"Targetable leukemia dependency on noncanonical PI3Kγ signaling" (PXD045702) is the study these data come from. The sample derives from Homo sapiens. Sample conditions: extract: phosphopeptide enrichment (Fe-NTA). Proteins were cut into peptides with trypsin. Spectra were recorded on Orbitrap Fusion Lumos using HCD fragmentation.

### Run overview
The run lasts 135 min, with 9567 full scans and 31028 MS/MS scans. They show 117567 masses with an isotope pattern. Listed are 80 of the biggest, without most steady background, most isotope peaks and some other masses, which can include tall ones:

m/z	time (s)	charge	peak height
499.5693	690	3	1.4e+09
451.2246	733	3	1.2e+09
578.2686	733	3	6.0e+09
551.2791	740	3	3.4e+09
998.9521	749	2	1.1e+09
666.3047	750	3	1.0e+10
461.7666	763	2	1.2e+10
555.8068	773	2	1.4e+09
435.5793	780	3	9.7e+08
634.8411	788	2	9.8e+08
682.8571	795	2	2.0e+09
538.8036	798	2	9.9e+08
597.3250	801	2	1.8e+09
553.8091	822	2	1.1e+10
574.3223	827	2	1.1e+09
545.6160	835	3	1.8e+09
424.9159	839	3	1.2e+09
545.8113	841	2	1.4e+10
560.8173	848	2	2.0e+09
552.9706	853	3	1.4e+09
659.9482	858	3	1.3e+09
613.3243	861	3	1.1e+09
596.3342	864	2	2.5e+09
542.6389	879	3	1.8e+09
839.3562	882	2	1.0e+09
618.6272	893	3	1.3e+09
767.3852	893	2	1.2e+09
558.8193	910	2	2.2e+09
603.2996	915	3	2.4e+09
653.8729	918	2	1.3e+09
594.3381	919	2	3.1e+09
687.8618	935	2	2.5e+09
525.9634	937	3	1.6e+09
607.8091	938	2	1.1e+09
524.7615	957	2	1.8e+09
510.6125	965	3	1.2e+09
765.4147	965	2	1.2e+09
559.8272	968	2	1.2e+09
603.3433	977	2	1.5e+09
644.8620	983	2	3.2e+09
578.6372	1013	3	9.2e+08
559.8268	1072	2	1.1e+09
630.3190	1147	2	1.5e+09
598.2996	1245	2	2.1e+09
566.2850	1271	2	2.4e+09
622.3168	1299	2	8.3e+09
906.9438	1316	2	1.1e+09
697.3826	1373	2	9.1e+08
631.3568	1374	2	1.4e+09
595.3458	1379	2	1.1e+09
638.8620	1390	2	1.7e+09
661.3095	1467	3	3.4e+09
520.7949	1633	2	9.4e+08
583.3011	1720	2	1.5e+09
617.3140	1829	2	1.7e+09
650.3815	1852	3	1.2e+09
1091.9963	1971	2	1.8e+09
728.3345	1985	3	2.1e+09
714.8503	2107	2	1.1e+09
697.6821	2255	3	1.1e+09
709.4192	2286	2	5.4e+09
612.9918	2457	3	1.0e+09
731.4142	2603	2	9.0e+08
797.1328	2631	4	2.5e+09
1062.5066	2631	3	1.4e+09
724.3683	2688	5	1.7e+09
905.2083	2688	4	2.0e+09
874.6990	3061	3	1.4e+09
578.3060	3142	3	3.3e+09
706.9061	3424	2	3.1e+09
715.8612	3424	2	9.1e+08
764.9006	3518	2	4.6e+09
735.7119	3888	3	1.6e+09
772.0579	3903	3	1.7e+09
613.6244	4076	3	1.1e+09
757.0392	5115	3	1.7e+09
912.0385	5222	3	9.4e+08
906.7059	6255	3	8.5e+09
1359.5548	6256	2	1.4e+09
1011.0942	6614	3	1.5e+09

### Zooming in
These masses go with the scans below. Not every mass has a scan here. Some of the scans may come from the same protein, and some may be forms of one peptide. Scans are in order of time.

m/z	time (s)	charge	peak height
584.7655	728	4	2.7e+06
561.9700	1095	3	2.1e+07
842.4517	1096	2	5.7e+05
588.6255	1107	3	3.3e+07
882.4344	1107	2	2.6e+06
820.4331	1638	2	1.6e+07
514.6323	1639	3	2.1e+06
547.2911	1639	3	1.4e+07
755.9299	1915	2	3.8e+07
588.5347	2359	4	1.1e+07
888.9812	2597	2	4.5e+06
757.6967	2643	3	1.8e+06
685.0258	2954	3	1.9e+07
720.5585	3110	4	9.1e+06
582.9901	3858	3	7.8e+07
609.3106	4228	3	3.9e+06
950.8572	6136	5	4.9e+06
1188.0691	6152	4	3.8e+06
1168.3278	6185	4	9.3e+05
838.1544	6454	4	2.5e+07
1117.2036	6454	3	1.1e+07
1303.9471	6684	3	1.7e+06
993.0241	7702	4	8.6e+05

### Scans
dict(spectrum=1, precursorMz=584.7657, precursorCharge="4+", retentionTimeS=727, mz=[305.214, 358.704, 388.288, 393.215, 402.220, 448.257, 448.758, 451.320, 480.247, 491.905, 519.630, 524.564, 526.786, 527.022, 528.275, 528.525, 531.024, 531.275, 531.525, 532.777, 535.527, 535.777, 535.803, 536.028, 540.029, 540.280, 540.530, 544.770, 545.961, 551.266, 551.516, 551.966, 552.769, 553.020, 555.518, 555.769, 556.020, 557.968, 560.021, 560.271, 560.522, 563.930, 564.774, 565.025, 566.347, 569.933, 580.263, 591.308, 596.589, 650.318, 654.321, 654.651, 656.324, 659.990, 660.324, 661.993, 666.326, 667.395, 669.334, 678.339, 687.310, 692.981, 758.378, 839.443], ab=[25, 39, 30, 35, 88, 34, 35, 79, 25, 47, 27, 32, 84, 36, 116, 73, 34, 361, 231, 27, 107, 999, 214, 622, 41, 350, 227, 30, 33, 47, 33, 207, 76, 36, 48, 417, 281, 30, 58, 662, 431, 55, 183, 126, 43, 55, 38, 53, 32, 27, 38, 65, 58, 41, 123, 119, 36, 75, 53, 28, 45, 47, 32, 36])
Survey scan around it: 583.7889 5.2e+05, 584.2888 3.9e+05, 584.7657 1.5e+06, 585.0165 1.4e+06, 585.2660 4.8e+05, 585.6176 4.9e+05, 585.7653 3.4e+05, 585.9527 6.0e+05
Fragment assignments: 305.214 tag ion, 358.704 b4-H3PO4^2, 402.220 b5-H3PO4^2, 451.320 y1, 526.786 y7^2, 560.271 parent-H3PO4^4, 560.522 parent-H3PO4^4 M+1, 566.347 y2, 580.263 parent-H2O^4, 591.308 y8^2, 667.395 y3, 669.334 y10-H3PO4^2, 839.443 y5
Proposed peptide: [TMTpro]-REGS[Phospho]SSS[Phospho]EGRGDTDK[TMTpro]
How sure: low
Also possible: [TMTpro]-REGS[Phospho]SS[Phospho]SEGRGDTDK[TMTpro] (very low); [TMTpro]-REGSS[Phospho]SS[Phospho]EGRGDTDK[TMTpro] (very low); [TMTpro]-REGSS[Phospho]S[Phospho]SEGRGDTDK[TMTpro] (very low)

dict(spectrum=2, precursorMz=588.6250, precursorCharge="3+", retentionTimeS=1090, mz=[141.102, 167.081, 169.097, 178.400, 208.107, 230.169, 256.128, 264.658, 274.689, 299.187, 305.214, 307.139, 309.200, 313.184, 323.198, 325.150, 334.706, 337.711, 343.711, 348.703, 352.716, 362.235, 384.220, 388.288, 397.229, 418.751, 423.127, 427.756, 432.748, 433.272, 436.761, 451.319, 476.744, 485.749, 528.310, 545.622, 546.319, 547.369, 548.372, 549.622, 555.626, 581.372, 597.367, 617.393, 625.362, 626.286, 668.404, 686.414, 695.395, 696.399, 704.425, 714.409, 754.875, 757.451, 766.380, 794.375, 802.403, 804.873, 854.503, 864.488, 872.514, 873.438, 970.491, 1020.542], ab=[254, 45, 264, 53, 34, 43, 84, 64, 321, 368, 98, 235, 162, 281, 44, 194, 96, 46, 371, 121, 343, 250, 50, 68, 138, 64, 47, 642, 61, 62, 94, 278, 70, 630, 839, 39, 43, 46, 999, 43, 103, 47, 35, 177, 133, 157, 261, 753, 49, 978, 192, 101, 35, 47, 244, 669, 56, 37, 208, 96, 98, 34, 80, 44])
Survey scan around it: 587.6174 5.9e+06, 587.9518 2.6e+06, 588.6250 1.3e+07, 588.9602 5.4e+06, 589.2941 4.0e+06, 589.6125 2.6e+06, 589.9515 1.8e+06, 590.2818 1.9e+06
Fragment assignments: 141.102 PA-CO internal, 169.097 PA internal, 256.128 PAS internal, 274.689 y2^2, 305.214 tag ion, 309.200 y3-H3PO4^2, 352.716 y4-H3PO4^2, 362.235 b1, 423.127 PASS[Phospho] internal, 436.761 y6-H3PO4^2, 451.319 y1, 476.744 y6-H2O^2, 485.749 y6^2, 528.310 b3-H3PO4, 548.372 y2, 617.393 y3-H3PO4, 625.362 b4-H3PO4, 626.286 b3, 696.399 b5-H3PO4, 704.425 y4-H3PO4, 766.380 a5, 794.375 b5, 802.403 y4, 864.488 b7-H3PO4, 872.514 y6-H3PO4, 873.438 y5, 970.491 y6
Proposed peptide: [TMTpro]-GPS[Phospho]PAPASS[Phospho]PK[TMTpro]
How sure: very high
Also possible: none close

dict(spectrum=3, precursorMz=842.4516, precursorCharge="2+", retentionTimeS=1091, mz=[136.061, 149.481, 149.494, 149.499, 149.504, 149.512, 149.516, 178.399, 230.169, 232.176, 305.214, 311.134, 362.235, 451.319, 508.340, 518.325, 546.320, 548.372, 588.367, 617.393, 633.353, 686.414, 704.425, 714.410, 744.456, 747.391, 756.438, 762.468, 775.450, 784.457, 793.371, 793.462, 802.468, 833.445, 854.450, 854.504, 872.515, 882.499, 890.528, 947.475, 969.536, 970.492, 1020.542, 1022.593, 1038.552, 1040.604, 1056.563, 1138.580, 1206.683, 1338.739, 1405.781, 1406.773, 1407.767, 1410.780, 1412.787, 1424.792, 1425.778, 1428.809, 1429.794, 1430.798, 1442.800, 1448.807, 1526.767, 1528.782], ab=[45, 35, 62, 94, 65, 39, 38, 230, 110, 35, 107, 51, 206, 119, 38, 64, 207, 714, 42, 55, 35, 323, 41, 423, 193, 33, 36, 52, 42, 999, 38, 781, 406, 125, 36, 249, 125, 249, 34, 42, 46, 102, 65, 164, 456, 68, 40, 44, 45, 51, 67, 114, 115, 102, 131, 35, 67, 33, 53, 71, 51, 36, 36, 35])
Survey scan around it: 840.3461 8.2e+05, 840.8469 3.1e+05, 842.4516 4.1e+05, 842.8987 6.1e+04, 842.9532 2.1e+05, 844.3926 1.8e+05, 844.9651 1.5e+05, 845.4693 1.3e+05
Compared with scan 2, the neutral mass is about 79.96 Da lighter. Shared peaks include that scan's b1, y1, y2 and y6. Shifted by that mass: scan 2's b3 to 546.320, b5 to 714.410.
Fragment assignments: 305.214 tag ion, 362.235 b1, 451.319 y1, 518.325 a3, 546.320 b3, 548.372 y2, 617.393 y3-H3PO4, 686.414 a5, 704.425 y4-H3PO4, 714.410 b5, 793.462 parent-H3PO4^2, 833.445 parent-H2O^2, 854.504 a7, 872.515 y6-H3PO4, 882.499 b7, 969.536 b8, 970.492 y6, 1038.552 b9-H3PO4, 1040.604 y8-H3PO4, 1138.580 y8
Proposed peptide: [TMTpro]-GPSPAPASS[Phospho]PK[TMTpro]
How sure: very high
Also possible: none close

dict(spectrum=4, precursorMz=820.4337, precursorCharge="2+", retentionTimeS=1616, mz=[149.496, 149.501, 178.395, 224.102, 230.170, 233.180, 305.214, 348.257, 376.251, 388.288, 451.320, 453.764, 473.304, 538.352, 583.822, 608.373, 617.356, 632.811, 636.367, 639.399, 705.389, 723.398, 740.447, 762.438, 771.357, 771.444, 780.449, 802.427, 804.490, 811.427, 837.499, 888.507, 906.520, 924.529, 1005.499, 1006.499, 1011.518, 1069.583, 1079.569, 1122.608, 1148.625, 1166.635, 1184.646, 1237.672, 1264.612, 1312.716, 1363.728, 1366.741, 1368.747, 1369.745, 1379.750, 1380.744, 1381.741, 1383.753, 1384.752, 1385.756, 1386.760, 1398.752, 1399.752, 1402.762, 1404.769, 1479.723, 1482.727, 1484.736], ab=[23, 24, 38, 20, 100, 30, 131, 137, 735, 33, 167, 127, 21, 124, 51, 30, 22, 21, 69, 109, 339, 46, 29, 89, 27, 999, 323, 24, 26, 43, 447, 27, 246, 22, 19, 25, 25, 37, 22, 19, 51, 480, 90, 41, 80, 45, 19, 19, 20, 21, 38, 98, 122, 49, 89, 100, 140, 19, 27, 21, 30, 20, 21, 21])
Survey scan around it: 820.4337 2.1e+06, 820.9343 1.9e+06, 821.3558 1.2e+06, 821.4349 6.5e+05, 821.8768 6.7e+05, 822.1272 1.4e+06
Fragment assignments: 305.214 tag ion, 348.257 a1, 376.251 b1, 451.320 y1, 453.764 y6-H3PO4^2, 473.304 b2, 538.352 y2, 583.822 y8-H3PO4^2, 608.373 a3, 632.811 y8^2, 636.367 b3, 639.399 y3, 705.389 b4-H3PO4, 740.447 y4, 771.444 parent-H3PO4^2, 811.427 parent-H2O^2, 837.499 y5, 906.520 y6-H3PO4, 1069.583 y7-H3PO4, 1166.635 y8-H3PO4, 1264.612 y8
Proposed peptide: [TMTpro]-APYS[Phospho]PTTSK[TMTpro]
How sure: very high
Also possible: none close

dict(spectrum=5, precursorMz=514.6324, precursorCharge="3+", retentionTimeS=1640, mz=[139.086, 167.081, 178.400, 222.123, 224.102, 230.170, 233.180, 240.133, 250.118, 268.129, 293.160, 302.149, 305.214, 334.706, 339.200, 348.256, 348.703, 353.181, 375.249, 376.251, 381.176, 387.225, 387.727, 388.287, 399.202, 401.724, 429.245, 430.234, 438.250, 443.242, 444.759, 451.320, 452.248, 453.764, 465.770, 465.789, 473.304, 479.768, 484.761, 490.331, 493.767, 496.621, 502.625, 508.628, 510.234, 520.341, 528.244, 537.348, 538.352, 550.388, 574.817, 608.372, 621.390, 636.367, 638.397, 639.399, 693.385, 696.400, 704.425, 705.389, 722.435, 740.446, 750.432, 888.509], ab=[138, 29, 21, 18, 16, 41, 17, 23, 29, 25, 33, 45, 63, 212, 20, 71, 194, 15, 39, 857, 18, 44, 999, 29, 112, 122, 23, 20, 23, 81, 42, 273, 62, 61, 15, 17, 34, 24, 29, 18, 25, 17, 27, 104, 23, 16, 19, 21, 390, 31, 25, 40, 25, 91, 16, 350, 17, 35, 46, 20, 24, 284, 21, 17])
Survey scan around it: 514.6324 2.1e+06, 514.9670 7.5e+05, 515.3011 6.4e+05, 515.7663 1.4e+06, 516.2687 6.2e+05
Compared with scan 4, this peptide measures about 97.98 Da lighter. Shared peaks include that scan's b1, b2, b3, y1, y2, y3 and y4.
Fragment assignments: 139.086 S[Dehydrated]P-CO internal, 167.081 S[Dehydrated]P internal, 250.118 S[Dehydrated]PT-H2O internal, 268.129 S[Dehydrated]PT internal, 305.214 tag ion, 348.256 a1, 376.251 b1, 444.759 y6-H2O^2, 451.320 y1, 453.764 y6^2, 473.304 b2, 508.628 parent-H2O^3, 520.341 y2-H2O, 528.244 PYS[Dehydrated]PT internal, 538.352 y2, 574.817 y8-H2O^2, 608.372 a3, 621.390 y3-H2O, 636.367 b3, 639.399 y3, 705.389 b4, 722.435 y4-H2O, 740.446 y4, 888.509 y6-H2O
Proposed peptide: [TMTpro]-APYS[Dehydrated]PTTSK[TMTpro]
How sure: moderate
Also possible: [TMTpro]-APYSPT[Dehydrated]TSK[TMTpro] (very low)

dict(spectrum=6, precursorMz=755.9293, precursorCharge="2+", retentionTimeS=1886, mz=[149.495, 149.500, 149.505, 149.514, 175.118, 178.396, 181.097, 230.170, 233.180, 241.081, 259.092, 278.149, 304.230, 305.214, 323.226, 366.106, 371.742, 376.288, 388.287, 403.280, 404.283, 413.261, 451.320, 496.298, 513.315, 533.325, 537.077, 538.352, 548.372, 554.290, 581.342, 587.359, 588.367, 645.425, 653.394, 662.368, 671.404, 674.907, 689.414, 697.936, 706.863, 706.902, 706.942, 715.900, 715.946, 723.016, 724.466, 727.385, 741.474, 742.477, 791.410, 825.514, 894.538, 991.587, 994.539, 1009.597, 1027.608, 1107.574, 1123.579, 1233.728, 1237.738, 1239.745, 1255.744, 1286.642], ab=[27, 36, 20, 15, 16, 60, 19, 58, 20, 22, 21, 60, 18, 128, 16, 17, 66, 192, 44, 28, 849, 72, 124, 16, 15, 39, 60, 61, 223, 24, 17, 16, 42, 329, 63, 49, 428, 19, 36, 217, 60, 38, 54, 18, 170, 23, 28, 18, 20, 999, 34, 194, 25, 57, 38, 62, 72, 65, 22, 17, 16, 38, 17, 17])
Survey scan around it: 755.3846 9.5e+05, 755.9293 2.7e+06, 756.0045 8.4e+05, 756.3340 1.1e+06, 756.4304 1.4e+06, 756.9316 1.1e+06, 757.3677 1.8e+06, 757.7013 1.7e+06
Fragment assignments: 305.214 tag ion, 366.106 PST[Phospho] internal, 371.742 y4^2, 376.288 a1, 404.283 b1, 413.261 y5-H3PO4^2, 451.320 y1, 548.372 y2, 554.290 y7^2, 588.367 b3, 645.425 y3, 671.404 b4-H3PO4, 706.942 parent-H3PO4^2, 724.466 y4-H2O, 742.477 y4, 825.514 y5-H3PO4, 1009.597 y7-H3PO4, 1107.574 y7
Proposed peptide: [TMTpro]-VPST[Phospho]PPPK[TMTpro]
How sure: very high
Also possible: none close

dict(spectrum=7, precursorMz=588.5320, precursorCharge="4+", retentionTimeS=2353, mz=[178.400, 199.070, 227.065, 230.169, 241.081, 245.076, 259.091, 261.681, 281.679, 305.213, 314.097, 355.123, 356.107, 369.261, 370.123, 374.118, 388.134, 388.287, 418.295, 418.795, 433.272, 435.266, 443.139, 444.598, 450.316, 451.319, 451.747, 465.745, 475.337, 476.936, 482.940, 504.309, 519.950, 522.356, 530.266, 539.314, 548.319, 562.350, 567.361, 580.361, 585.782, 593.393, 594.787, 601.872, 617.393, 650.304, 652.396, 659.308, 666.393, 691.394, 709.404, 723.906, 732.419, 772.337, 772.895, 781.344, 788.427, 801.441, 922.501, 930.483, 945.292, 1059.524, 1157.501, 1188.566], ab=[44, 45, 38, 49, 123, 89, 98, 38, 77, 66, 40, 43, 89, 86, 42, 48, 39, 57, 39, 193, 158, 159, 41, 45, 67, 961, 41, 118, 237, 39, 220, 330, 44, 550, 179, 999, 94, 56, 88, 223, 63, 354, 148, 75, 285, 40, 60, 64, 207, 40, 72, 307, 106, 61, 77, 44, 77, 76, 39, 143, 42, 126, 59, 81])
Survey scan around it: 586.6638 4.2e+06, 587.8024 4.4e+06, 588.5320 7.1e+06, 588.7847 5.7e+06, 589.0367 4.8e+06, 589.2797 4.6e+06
Fragment assignments: 261.681 y2^2, 305.213 tag ion, 356.107 EED-H2O internal, 370.123 EEE-H2O internal, 374.118 EED internal, 388.134 EEE internal, 433.272 b1, 451.319 y1, 504.309 b2, 522.356 y2, 593.393 y3, 617.393 b3, 732.419 b4, 801.441 b5-H3PO4, 930.483 b6-H3PO4, 1059.524 b7-H3PO4, 1157.501 b7, 1188.566 b8-H3PO4
Proposed peptide: [TMTpro]-QALDS[Phospho]EEEEEDVAAK[TMTpro]
How sure: very high
Also possible: none close

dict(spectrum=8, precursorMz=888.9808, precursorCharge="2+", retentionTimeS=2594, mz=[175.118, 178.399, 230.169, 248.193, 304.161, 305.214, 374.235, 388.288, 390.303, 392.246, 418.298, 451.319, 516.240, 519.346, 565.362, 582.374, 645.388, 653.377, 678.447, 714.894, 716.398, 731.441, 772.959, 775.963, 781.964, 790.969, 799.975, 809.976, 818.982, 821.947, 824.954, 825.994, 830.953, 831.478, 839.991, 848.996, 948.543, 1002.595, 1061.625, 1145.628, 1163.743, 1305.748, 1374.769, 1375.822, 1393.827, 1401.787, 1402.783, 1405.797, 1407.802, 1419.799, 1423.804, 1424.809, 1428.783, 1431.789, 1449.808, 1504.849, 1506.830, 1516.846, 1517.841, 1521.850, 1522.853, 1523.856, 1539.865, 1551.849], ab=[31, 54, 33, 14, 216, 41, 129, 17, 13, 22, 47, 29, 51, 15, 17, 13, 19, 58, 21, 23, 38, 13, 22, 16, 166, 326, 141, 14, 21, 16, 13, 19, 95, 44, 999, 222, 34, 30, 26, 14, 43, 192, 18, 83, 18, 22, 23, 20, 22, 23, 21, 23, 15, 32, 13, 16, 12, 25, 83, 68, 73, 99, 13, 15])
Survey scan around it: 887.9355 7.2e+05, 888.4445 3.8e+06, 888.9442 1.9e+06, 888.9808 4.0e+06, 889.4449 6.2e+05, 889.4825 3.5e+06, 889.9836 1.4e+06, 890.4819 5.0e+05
Fragment assignments: 175.118 y1, 304.161 y2, 305.214 tag ion, 516.240 y4, 582.374 b5-H3PO4^2, 645.388 K[TMTpro]PD internal, 653.377 y8^2, 731.441 b4-H3PO4, 839.991 parent-H3PO4^2, 948.543 y5, 1002.595 PFLK[TMTpro]PD internal, 1061.625 y6, 1163.743 b5-H3PO4, 1305.748 y8, 1375.822 b7-H3PO4
Proposed peptide: [TMTpro]-S[Phospho]PFLK[TMTpro]PDER
How sure: very high
Also possible: none close

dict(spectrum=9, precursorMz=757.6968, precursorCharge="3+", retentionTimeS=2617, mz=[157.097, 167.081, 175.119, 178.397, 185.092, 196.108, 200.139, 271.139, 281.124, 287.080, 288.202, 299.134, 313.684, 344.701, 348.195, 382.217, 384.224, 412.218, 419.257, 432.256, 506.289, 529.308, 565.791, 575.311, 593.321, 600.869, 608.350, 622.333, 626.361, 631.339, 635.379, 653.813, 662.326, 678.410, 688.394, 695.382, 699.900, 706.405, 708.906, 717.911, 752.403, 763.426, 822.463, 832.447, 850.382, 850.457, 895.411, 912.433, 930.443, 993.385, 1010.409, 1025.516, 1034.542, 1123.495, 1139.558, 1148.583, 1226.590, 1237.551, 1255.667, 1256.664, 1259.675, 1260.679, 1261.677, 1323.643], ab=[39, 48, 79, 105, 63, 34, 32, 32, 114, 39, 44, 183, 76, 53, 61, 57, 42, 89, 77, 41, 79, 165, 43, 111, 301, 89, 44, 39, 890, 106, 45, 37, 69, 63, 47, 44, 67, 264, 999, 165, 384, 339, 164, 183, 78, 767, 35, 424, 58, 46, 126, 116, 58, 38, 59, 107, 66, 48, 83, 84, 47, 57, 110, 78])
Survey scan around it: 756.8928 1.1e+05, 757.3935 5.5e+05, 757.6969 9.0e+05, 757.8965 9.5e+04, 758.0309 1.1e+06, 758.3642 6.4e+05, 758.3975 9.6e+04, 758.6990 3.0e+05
Fragment assignments: 157.097 SP-CO internal, 167.081 SP-H2O internal, 175.119 y1, 185.092 SP internal, 281.124 PSN-H2O internal, 288.202 y2, 299.134 PSN internal, 313.684 y6^2, 348.195 y7-H3PO4^2, 412.218 PSNL internal, 419.257 b1, 432.256 y4, 506.289 b2, 529.308 y5, 575.311 b3-H2O, 593.321 b3, 608.350 y6-H2O, 626.361 y6, 662.326 y13-H3PO4^2, 678.410 a4, 688.394 b4-H2O, 695.382 y7-H3PO4, 706.405 b4, 752.403 y8-H3PO4, 763.426 b5, 822.463 a6, 832.447 b6-H2O, 850.382 y8, 850.457 b6, 912.433 y9-H3PO4, 993.385 y9-NH3, 1010.409 y9, 1025.516 y10-H3PO4, 1034.542 b8, 1123.495 y10, 1139.558 y11-H3PO4, 1148.583 b9, 1226.590 y12-H3PO4, 1261.677 b10, 1323.643 y13-H3PO4
Proposed peptide: [TMTpro]-NSSLGSPSNLC[Carbamidomethyl]GS[Phospho]PPGSIR
How sure: very high
Also possible: none close

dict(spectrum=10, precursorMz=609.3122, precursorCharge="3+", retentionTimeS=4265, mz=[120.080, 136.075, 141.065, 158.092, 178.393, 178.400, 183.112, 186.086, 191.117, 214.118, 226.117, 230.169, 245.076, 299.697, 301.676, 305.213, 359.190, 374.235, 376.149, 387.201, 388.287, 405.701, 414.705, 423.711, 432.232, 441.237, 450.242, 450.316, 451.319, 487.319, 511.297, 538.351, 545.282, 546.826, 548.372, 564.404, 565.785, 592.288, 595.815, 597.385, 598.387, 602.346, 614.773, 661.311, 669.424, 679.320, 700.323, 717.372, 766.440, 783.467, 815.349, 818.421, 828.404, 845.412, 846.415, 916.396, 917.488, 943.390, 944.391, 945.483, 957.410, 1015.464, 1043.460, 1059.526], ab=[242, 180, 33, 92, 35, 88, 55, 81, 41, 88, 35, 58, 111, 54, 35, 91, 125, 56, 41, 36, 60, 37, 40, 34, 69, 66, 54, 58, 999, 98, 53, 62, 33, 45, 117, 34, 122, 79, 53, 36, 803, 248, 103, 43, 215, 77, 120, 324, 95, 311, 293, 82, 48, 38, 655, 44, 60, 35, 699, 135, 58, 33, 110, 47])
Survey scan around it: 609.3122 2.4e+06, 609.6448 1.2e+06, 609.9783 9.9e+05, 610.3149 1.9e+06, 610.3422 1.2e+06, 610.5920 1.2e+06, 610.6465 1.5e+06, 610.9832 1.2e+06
Fragment assignments: 120.080 immonium F, 158.092 NA-CO internal, 186.086 NA internal, 214.118 VN internal, 245.076 DE internal, 299.697 y2^2, 305.213 tag ion, 451.319 y1, 487.319 b2-H3PO4, 598.387 y2, 602.346 b3-H3PO4, 669.424 y3, 700.323 b3, 717.372 b4-H3PO4, 766.440 y4-NH3, 783.467 y4, 815.349 b4, 846.415 b5-H3PO4, 916.396 a5, 944.391 b5, 945.483 b6-H3PO4, 1015.464 a6, 1043.460 b6, 1059.526 b7-H3PO4
Proposed peptide: [TMTpro]-S[Phospho]LDDEVNAFK[TMTpro]
How sure: very high
Also possible: none close

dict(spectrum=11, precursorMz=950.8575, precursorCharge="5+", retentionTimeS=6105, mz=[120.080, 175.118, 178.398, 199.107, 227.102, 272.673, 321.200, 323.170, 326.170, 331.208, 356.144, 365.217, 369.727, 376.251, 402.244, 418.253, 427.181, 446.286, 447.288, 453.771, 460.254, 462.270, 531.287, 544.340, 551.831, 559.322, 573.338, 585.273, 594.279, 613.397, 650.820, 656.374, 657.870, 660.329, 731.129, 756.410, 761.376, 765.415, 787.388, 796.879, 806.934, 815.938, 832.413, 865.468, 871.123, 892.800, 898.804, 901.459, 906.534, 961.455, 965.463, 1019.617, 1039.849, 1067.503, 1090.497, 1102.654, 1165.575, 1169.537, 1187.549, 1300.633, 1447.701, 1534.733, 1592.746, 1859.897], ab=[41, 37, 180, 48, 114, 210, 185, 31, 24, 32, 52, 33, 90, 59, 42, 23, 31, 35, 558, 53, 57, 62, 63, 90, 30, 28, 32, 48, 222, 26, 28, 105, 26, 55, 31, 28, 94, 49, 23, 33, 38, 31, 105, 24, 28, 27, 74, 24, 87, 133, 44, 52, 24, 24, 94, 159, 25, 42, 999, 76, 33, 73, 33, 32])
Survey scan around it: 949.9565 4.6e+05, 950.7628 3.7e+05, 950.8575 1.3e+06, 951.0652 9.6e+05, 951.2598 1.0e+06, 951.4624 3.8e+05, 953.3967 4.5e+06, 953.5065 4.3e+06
Fragment assignments: 120.080 immonium F, 175.118 y1, 199.107 PE-CO internal, 227.102 PE internal, 326.170 PEV internal, 331.208 y3, 356.144 PEE internal, 376.251 b1, 402.244 y4, 427.181 PEEA internal, 447.288 b2, 460.254 PPPPA internal, 531.287 y5, 544.340 b3, 573.338 PPPPAL internal, 585.273 y11-H2O^2, 594.279 y11^2, 650.820 y12^2, 660.329 y6, 761.376 y7, 832.413 y8, 906.534 b7, 961.455 y9, 1019.617 b8, 1090.497 y10, 1102.654 b9-H3PO4, 1169.537 y11-H2O, 1187.549 y11, 1300.633 y12, 1447.701 y13, 1534.733 y14, 1859.897 y17
Proposed peptide: [TMTpro]-AAPPPPALT[Phospho]PDSQTVDSSC[Carbamidomethyl]K[TMTpro]T[Phospho]PEVSFLPEEATEEAGVR via the M+1 peak
How sure: low
Also possible: [TMTpro]-AAPPPPALT[Phospho]PDSQTVDSS[Phospho]C[Carbamidomethyl]K[TMTpro]TPEVSFLPEEATEEAGVR via the M+1 peak (very low); [TMTpro]-AAPPPPALT[Phospho]PDSQTVDS[Phospho]SC[Carbamidomethyl]K[TMTpro]TPEVSFLPEEATEEAGVR via the M+1 peak (very low)

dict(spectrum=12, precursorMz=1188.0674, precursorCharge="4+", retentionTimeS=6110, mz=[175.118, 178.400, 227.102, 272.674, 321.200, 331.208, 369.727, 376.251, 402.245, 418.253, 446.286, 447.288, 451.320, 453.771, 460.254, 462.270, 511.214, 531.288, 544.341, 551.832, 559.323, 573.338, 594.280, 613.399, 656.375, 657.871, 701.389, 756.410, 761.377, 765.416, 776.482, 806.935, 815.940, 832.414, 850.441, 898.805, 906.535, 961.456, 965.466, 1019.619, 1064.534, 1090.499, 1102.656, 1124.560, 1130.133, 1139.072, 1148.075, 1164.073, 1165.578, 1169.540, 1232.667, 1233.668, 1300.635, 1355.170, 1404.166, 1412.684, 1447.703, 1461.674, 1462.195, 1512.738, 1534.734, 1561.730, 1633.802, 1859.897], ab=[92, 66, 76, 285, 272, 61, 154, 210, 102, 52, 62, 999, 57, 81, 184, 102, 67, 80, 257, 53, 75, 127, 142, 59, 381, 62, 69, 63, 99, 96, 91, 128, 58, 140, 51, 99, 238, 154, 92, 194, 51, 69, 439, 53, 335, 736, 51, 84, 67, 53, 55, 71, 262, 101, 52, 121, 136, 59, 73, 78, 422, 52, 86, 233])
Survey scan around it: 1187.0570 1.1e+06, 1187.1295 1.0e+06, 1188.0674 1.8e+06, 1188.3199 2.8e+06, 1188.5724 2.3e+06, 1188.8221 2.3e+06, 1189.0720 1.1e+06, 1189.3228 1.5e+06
Fragment assignments: 175.118 y1, 227.102 PE internal, 331.208 y3, 376.251 b1, 402.245 y4, 447.288 b2, 460.254 PPPPA internal, 531.288 y5, 544.341 b3, 573.338 PPPPAL internal, 594.280 y11^2, 761.377 y7, 832.414 y8, 906.535 b7, 961.456 y9, 1019.619 b8, 1090.499 y10, 1102.656 b9-H3PO4, 1169.540 y11-H2O, 1300.635 y12, 1355.170 b20^2, 1404.166 y22^2, 1412.684 y23-H3PO4^2, 1447.703 y13, 1461.674 y23^2, 1512.738 y25-H3PO4^2, 1534.734 y14, 1561.730 y25^2, 1633.802 y15, 1859.897 y17
Proposed peptide: [TMTpro]-AAPPPPALT[Phospho]PDSQTVDSSC[Carbamidomethyl]K[TMTpro]T[Phospho]PEVSFLPEEATEEAGVR
How sure: very low
Also possible: [TMTpro]-AAPPPPALT[Phospho]PDSQTVDS[Phospho]SC[Carbamidomethyl]K[TMTpro]TPEVSFLPEEATEEAGVR (very low); [TMTpro]-AAPPPPALT[Phospho]PDSQTVDSS[Phospho]C[Carbamidomethyl]K[TMTpro]TPEVSFLPEEATEEAGVR (very low)

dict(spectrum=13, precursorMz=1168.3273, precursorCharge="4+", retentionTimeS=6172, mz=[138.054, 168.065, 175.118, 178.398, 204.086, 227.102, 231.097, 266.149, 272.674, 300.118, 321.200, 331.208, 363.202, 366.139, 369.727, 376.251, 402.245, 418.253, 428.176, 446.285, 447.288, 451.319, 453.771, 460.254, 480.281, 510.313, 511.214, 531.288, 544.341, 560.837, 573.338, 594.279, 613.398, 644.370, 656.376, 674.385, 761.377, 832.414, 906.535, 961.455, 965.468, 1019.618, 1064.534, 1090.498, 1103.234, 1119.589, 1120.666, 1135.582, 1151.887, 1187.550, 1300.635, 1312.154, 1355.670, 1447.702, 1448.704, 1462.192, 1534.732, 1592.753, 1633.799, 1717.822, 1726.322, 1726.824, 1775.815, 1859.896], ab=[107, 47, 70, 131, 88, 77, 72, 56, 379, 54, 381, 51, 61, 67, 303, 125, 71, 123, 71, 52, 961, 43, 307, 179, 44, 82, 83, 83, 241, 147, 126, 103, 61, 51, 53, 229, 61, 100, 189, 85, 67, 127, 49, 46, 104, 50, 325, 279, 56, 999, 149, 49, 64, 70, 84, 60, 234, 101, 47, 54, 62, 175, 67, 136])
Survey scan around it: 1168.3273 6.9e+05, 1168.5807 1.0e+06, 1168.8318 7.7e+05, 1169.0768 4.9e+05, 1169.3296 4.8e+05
Fragment assignments: 175.118 y1, 227.102 PE internal, 231.097 TE internal, 266.149 y5^2, 300.118 PDS internal, 331.208 y3, 363.202 APPP internal, 376.251 b1, 402.245 y4, 428.176 PDSQ internal, 447.288 b2, 460.254 PPPPA internal, 480.281 PPALT internal, 531.288 y5, 544.341 b3, 573.338 PPPPAL internal, 594.279 y11^2, 761.377 y7, 832.414 y8, 906.535 b7, 961.455 y9, 1019.618 b8, 1090.498 y10, 1120.666 b9, 1187.550 y11, 1300.635 y12, 1447.702 y13, 1448.704 y13 M+1, 1534.732 y14, 1633.799 y15, 1726.322 y29-H3PO4^2, 1726.824 y29-H3PO4^2 M+1, 1859.896 y17
Proposed peptide: [TMTpro]-AAPPPPALTPDSQTVDSSC[Carbamidomethyl]K[TMTpro]T[Phospho]PEVSFLPEEATEEAGVR via the M+1 peak
How sure: very low
Also possible: [TMTpro]-AAPPPPALTPDS[Phospho]QTVDSSC[Carbamidomethyl]K[TMTpro]TPEVSFLPEEATEEAGVR via the M+1 peak (very low); [TMTpro]-AAPPPPALTPDSQTVDS[Phospho]SC[Carbamidomethyl]K[TMTpro]TPEVSFLPEEATEEAGVR via the M+1 peak (very low); [TMTpro]-AAPPPPALTPDSQTVDSS[Phospho]C[Carbamidomethyl]K[TMTpro]TPEVSFLPEEATEEAGVR via the M+1 peak (very low)

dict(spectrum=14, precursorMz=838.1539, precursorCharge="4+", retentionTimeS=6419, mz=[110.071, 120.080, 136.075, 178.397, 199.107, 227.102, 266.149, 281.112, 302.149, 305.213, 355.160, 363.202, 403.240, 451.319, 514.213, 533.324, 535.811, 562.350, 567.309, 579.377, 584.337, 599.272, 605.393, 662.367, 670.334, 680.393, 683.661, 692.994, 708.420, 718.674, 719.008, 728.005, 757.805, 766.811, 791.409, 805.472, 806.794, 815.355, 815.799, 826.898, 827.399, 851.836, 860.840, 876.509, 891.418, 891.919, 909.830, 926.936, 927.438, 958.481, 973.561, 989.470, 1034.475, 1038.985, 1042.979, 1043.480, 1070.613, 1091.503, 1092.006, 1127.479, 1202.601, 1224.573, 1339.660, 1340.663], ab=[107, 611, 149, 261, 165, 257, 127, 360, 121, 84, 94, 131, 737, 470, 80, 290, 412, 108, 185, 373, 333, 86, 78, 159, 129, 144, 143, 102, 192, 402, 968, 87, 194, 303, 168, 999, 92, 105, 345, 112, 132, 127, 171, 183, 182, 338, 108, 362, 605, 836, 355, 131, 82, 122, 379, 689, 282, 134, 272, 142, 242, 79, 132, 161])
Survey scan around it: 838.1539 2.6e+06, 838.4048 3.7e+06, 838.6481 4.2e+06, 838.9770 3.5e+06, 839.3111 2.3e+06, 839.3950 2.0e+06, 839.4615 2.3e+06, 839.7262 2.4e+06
Fragment assignments: 110.071 immonium H, 120.080 immonium F, 136.075 immonium Y, 199.107 PT internal, 227.102 PE internal, 266.149 PPA internal, 305.213 tag ion, 355.160 PEQ internal, 363.202 PPPA internal, 403.240 y4^2, 451.319 y1, 514.213 PTDEA internal, 535.811 y7^2, 562.350 y2-NH3, 567.309 b2, 579.377 y2, 584.337 y8^2, 670.334 b8^2, 680.393 b3, 708.420 y3, 805.472 y4, 826.898 b11^2, 827.399 b11^2 M+1, 876.509 y5, 891.418 b12^2, 891.919 b12^2 M+1, 926.936 b13^2, 927.438 b13^2 M+1, 958.481 b5, 973.561 y6, 1042.979 b15-H3PO4^2, 1043.480 b15-H3PO4^2 M+1, 1070.613 y7, 1091.503 b16-H3PO4^2, 1092.006 b16-H3PO4^2 M+1, 1202.601 b7, 1339.660 b8, 1340.663 b8 M+1
Proposed peptide: [TMTpro]-FDIYDPFHPTDEAYS[Phospho]PPPAPEQK[TMTpro]
How sure: very high
Also possible: none close

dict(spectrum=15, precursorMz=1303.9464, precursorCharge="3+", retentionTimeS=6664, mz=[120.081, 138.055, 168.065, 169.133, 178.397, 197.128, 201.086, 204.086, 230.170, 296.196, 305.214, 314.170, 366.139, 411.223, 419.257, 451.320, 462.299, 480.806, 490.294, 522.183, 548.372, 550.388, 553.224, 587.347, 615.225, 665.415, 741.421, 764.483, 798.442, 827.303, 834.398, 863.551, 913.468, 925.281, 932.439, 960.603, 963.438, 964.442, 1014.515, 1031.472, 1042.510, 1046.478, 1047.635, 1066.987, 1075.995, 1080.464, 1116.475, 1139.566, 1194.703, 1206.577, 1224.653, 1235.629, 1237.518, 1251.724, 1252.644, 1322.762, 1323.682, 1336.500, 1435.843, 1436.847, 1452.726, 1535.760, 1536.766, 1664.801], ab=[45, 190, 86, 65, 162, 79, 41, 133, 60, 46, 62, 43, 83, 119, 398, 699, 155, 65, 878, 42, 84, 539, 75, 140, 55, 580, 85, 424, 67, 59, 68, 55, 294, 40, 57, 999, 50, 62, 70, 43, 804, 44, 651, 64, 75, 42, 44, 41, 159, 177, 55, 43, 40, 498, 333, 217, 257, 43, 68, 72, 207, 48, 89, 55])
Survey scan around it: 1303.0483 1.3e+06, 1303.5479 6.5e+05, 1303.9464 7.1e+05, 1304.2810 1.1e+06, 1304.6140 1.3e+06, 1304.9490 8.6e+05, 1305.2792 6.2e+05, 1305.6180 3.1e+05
Fragment assignments: 120.081 immonium F, 169.133 PV-CO internal, 197.128 PV internal, 201.086 AE internal, 296.196 PVV internal, 305.214 tag ion, 314.170 LAE internal, 411.223 EPLA internal, 419.257 b1, 451.320 y1, 462.299 a2, 480.806 y6^2, 490.294 b2, 550.388 y2, 553.224 PPGGDE internal, 587.347 b3, 665.415 y3, 741.421 b5, 764.483 y4, 798.442 b6, 863.551 y5, 913.468 b7, 960.603 y6, 1014.515 a8, 1042.510 b8, 1047.635 y7, 1139.566 b9, 1194.703 y8, 1224.653 a10, 1235.629 b10-NH3, 1251.724 y9, 1252.644 b10, 1322.762 y10, 1323.682 b11, 1435.843 y11, 1436.847 y11 M+1, 1452.726 b12, 1535.760 b13-H2O, 1664.801 b14-H2O
Proposed peptide: [TMTpro]-NAPPGGDEPLAETES[Phospho]ES[Phospho]EAELAGFSPVVDVK[TMTpro]
How sure: low
Also possible: [TMTpro]-NAPPGGDEPLAET[Phospho]ES[Phospho]ESEAELAGFSPVVDVK[TMTpro] (very low); [TMTpro]-NAPPGGDEPLAET[Phospho]ESES[Phospho]EAELAGFSPVVDVK[TMTpro] (very low)

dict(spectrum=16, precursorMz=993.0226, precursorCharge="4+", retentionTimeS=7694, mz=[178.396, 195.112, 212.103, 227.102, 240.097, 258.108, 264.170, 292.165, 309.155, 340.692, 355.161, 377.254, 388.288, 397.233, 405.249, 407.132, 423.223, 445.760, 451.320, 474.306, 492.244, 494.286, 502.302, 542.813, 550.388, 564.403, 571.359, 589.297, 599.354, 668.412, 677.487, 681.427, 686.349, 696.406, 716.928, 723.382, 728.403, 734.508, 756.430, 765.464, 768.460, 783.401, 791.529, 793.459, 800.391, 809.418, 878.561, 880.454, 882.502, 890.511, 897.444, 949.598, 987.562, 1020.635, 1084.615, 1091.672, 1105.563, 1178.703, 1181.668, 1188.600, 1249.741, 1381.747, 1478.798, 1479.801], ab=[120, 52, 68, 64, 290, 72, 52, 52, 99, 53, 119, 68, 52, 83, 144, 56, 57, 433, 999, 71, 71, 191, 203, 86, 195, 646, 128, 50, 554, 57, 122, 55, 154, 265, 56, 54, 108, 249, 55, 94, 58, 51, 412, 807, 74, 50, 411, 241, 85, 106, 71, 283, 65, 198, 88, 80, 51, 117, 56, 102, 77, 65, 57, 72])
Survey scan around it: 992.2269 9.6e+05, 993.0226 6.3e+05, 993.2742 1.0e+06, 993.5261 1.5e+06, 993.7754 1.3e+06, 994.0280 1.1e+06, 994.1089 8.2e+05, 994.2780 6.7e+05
Fragment assignments: 195.112 PP internal, 227.102 PE internal, 240.097 b2-H2O, 258.108 b2, 292.165 PPP internal, 355.161 b3, 405.249 PPPL internal, 407.132 PQT[Phospho] internal, 451.320 y1, 492.244 PPPEA internal, 502.302 PPPPL internal, 564.403 y2, 589.297 PPPPEA internal, 599.354 PPPPPL internal, 677.487 y3, 734.508 y4, 791.529 y5, 878.561 y6, 949.598 y7, 1020.635 y8, 1091.672 y9, 1178.703 y10, 1249.741 y11
Proposed peptide: [Acetyl]-SQPPPPPPPLPPPPPPPEAPQT[Phospho]PSSLASAAASGGLLK[TMTpro]
How sure: low
Also possible: [Acetyl]-SQPPPPPPPLPPPPPPPEAPQTPS[Phospho]SLASAAASGGLLK[TMTpro] (very low); [Acetyl]-SQPPPPPPPLPPPPPPPEAPQTPSS[Phospho]LASAAASGGLLK[TMTpro] (very low)

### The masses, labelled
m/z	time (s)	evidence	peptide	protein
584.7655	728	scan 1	[TMTpro]-REGS[Phospho]SSS[Phospho]EGRGDTDK[TMTpro] (site uncertain)	SCAF1
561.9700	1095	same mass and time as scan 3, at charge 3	[TMTpro]-GPSPAPASS[Phospho]PK[TMTpro]	SCAF1
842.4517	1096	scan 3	[TMTpro]-GPSPAPASS[Phospho]PK[TMTpro]	SCAF1
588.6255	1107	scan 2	[TMTpro]-GPS[Phospho]PAPASS[Phospho]PK[TMTpro]	SCAF1
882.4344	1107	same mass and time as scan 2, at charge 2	[TMTpro]-GPS[Phospho]PAPASS[Phospho]PK[TMTpro]	SCAF1
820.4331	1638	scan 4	[TMTpro]-APYS[Phospho]PTTSK[TMTpro]	VCPIP1
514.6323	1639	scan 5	[TMTpro]-APYS[Dehydrated]PTTSK[TMTpro] (site uncertain)	VCPIP1
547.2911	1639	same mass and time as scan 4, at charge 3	[TMTpro]-APYS[Phospho]PTTSK[TMTpro]	VCPIP1
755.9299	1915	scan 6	[TMTpro]-VPST[Phospho]PPPK[TMTpro]	SCAF1
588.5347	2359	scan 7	[TMTpro]-QALDS[Phospho]EEEEEDVAAK[TMTpro]	RETREG2
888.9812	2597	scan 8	[TMTpro]-S[Phospho]PFLK[TMTpro]PDER	SCAF1
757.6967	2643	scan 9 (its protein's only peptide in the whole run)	[TMTpro]-NSSLGSPSNLC[Carbamidomethyl]GS[Phospho]PPGSIR	UNK (rests on one peptide)
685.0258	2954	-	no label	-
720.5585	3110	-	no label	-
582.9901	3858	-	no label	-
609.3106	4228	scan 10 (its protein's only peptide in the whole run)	[TMTpro]-S[Phospho]LDDEVNAFK[TMTpro]	SEPTIN6 (rests on one peptide)
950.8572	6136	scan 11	[TMTpro]-AAPPPPALT[Phospho]PDSQTVDSSC[Carbamidomethyl]K[TMTpro]T[Phospho]PEVSFLPEEATEEAGVR via the M+1 peak (site uncertain)	SCAF1
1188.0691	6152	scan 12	[TMTpro]-AAPPPPALT[Phospho]PDSQTVDSSC[Carbamidomethyl]K[TMTpro]T[Phospho]PEVSFLPEEATEEAGVR (site uncertain)	SCAF1
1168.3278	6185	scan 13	[TMTpro]-AAPPPPALTPDSQTVDSSC[Carbamidomethyl]K[TMTpro]T[Phospho]PEVSFLPEEATEEAGVR via the M+1 peak (site uncertain)	SCAF1
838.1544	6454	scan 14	[TMTpro]-FDIYDPFHPTDEAYS[Phospho]PPPAPEQK[TMTpro]	SCAF1
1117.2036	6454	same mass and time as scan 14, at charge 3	[TMTpro]-FDIYDPFHPTDEAYS[Phospho]PPPAPEQK[TMTpro]	SCAF1
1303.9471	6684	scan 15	[TMTpro]-NAPPGGDEPLAETES[Phospho]ES[Phospho]EAELAGFSPVVDVK[TMTpro] (site uncertain)	RETREG2
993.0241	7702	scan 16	[Acetyl]-SQPPPPPPPLPPPPPPPEAPQT[Phospho]PSSLASAAASGGLLK[TMTpro] (site uncertain)	VCPIP1

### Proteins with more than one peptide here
- Scans 1, 2, 3, 6, 8, 11, 12, 13 and 14: 6 peptides of Splicing factor, arginine/serine-rich 19 (SCAF1, Q9H7N4). These scans cover residues 225-247, 717-727, 874-882, 973-1018 and 1192-1206 of its 1312 residues.
- Scans 4, 5 and 16: 2 peptides of Deubiquitinating protein VCPIP1 (VCPIP1, Q96JH7). These scans cover residues 2-38 and 765-773 of its 1222 residues.
- Scans 7 and 15: 2 peptides of Reticulophagy regulator 2 (RETREG2, Q8NC44). These scans cover residues 267-297 and 381-395 of its 543 residues.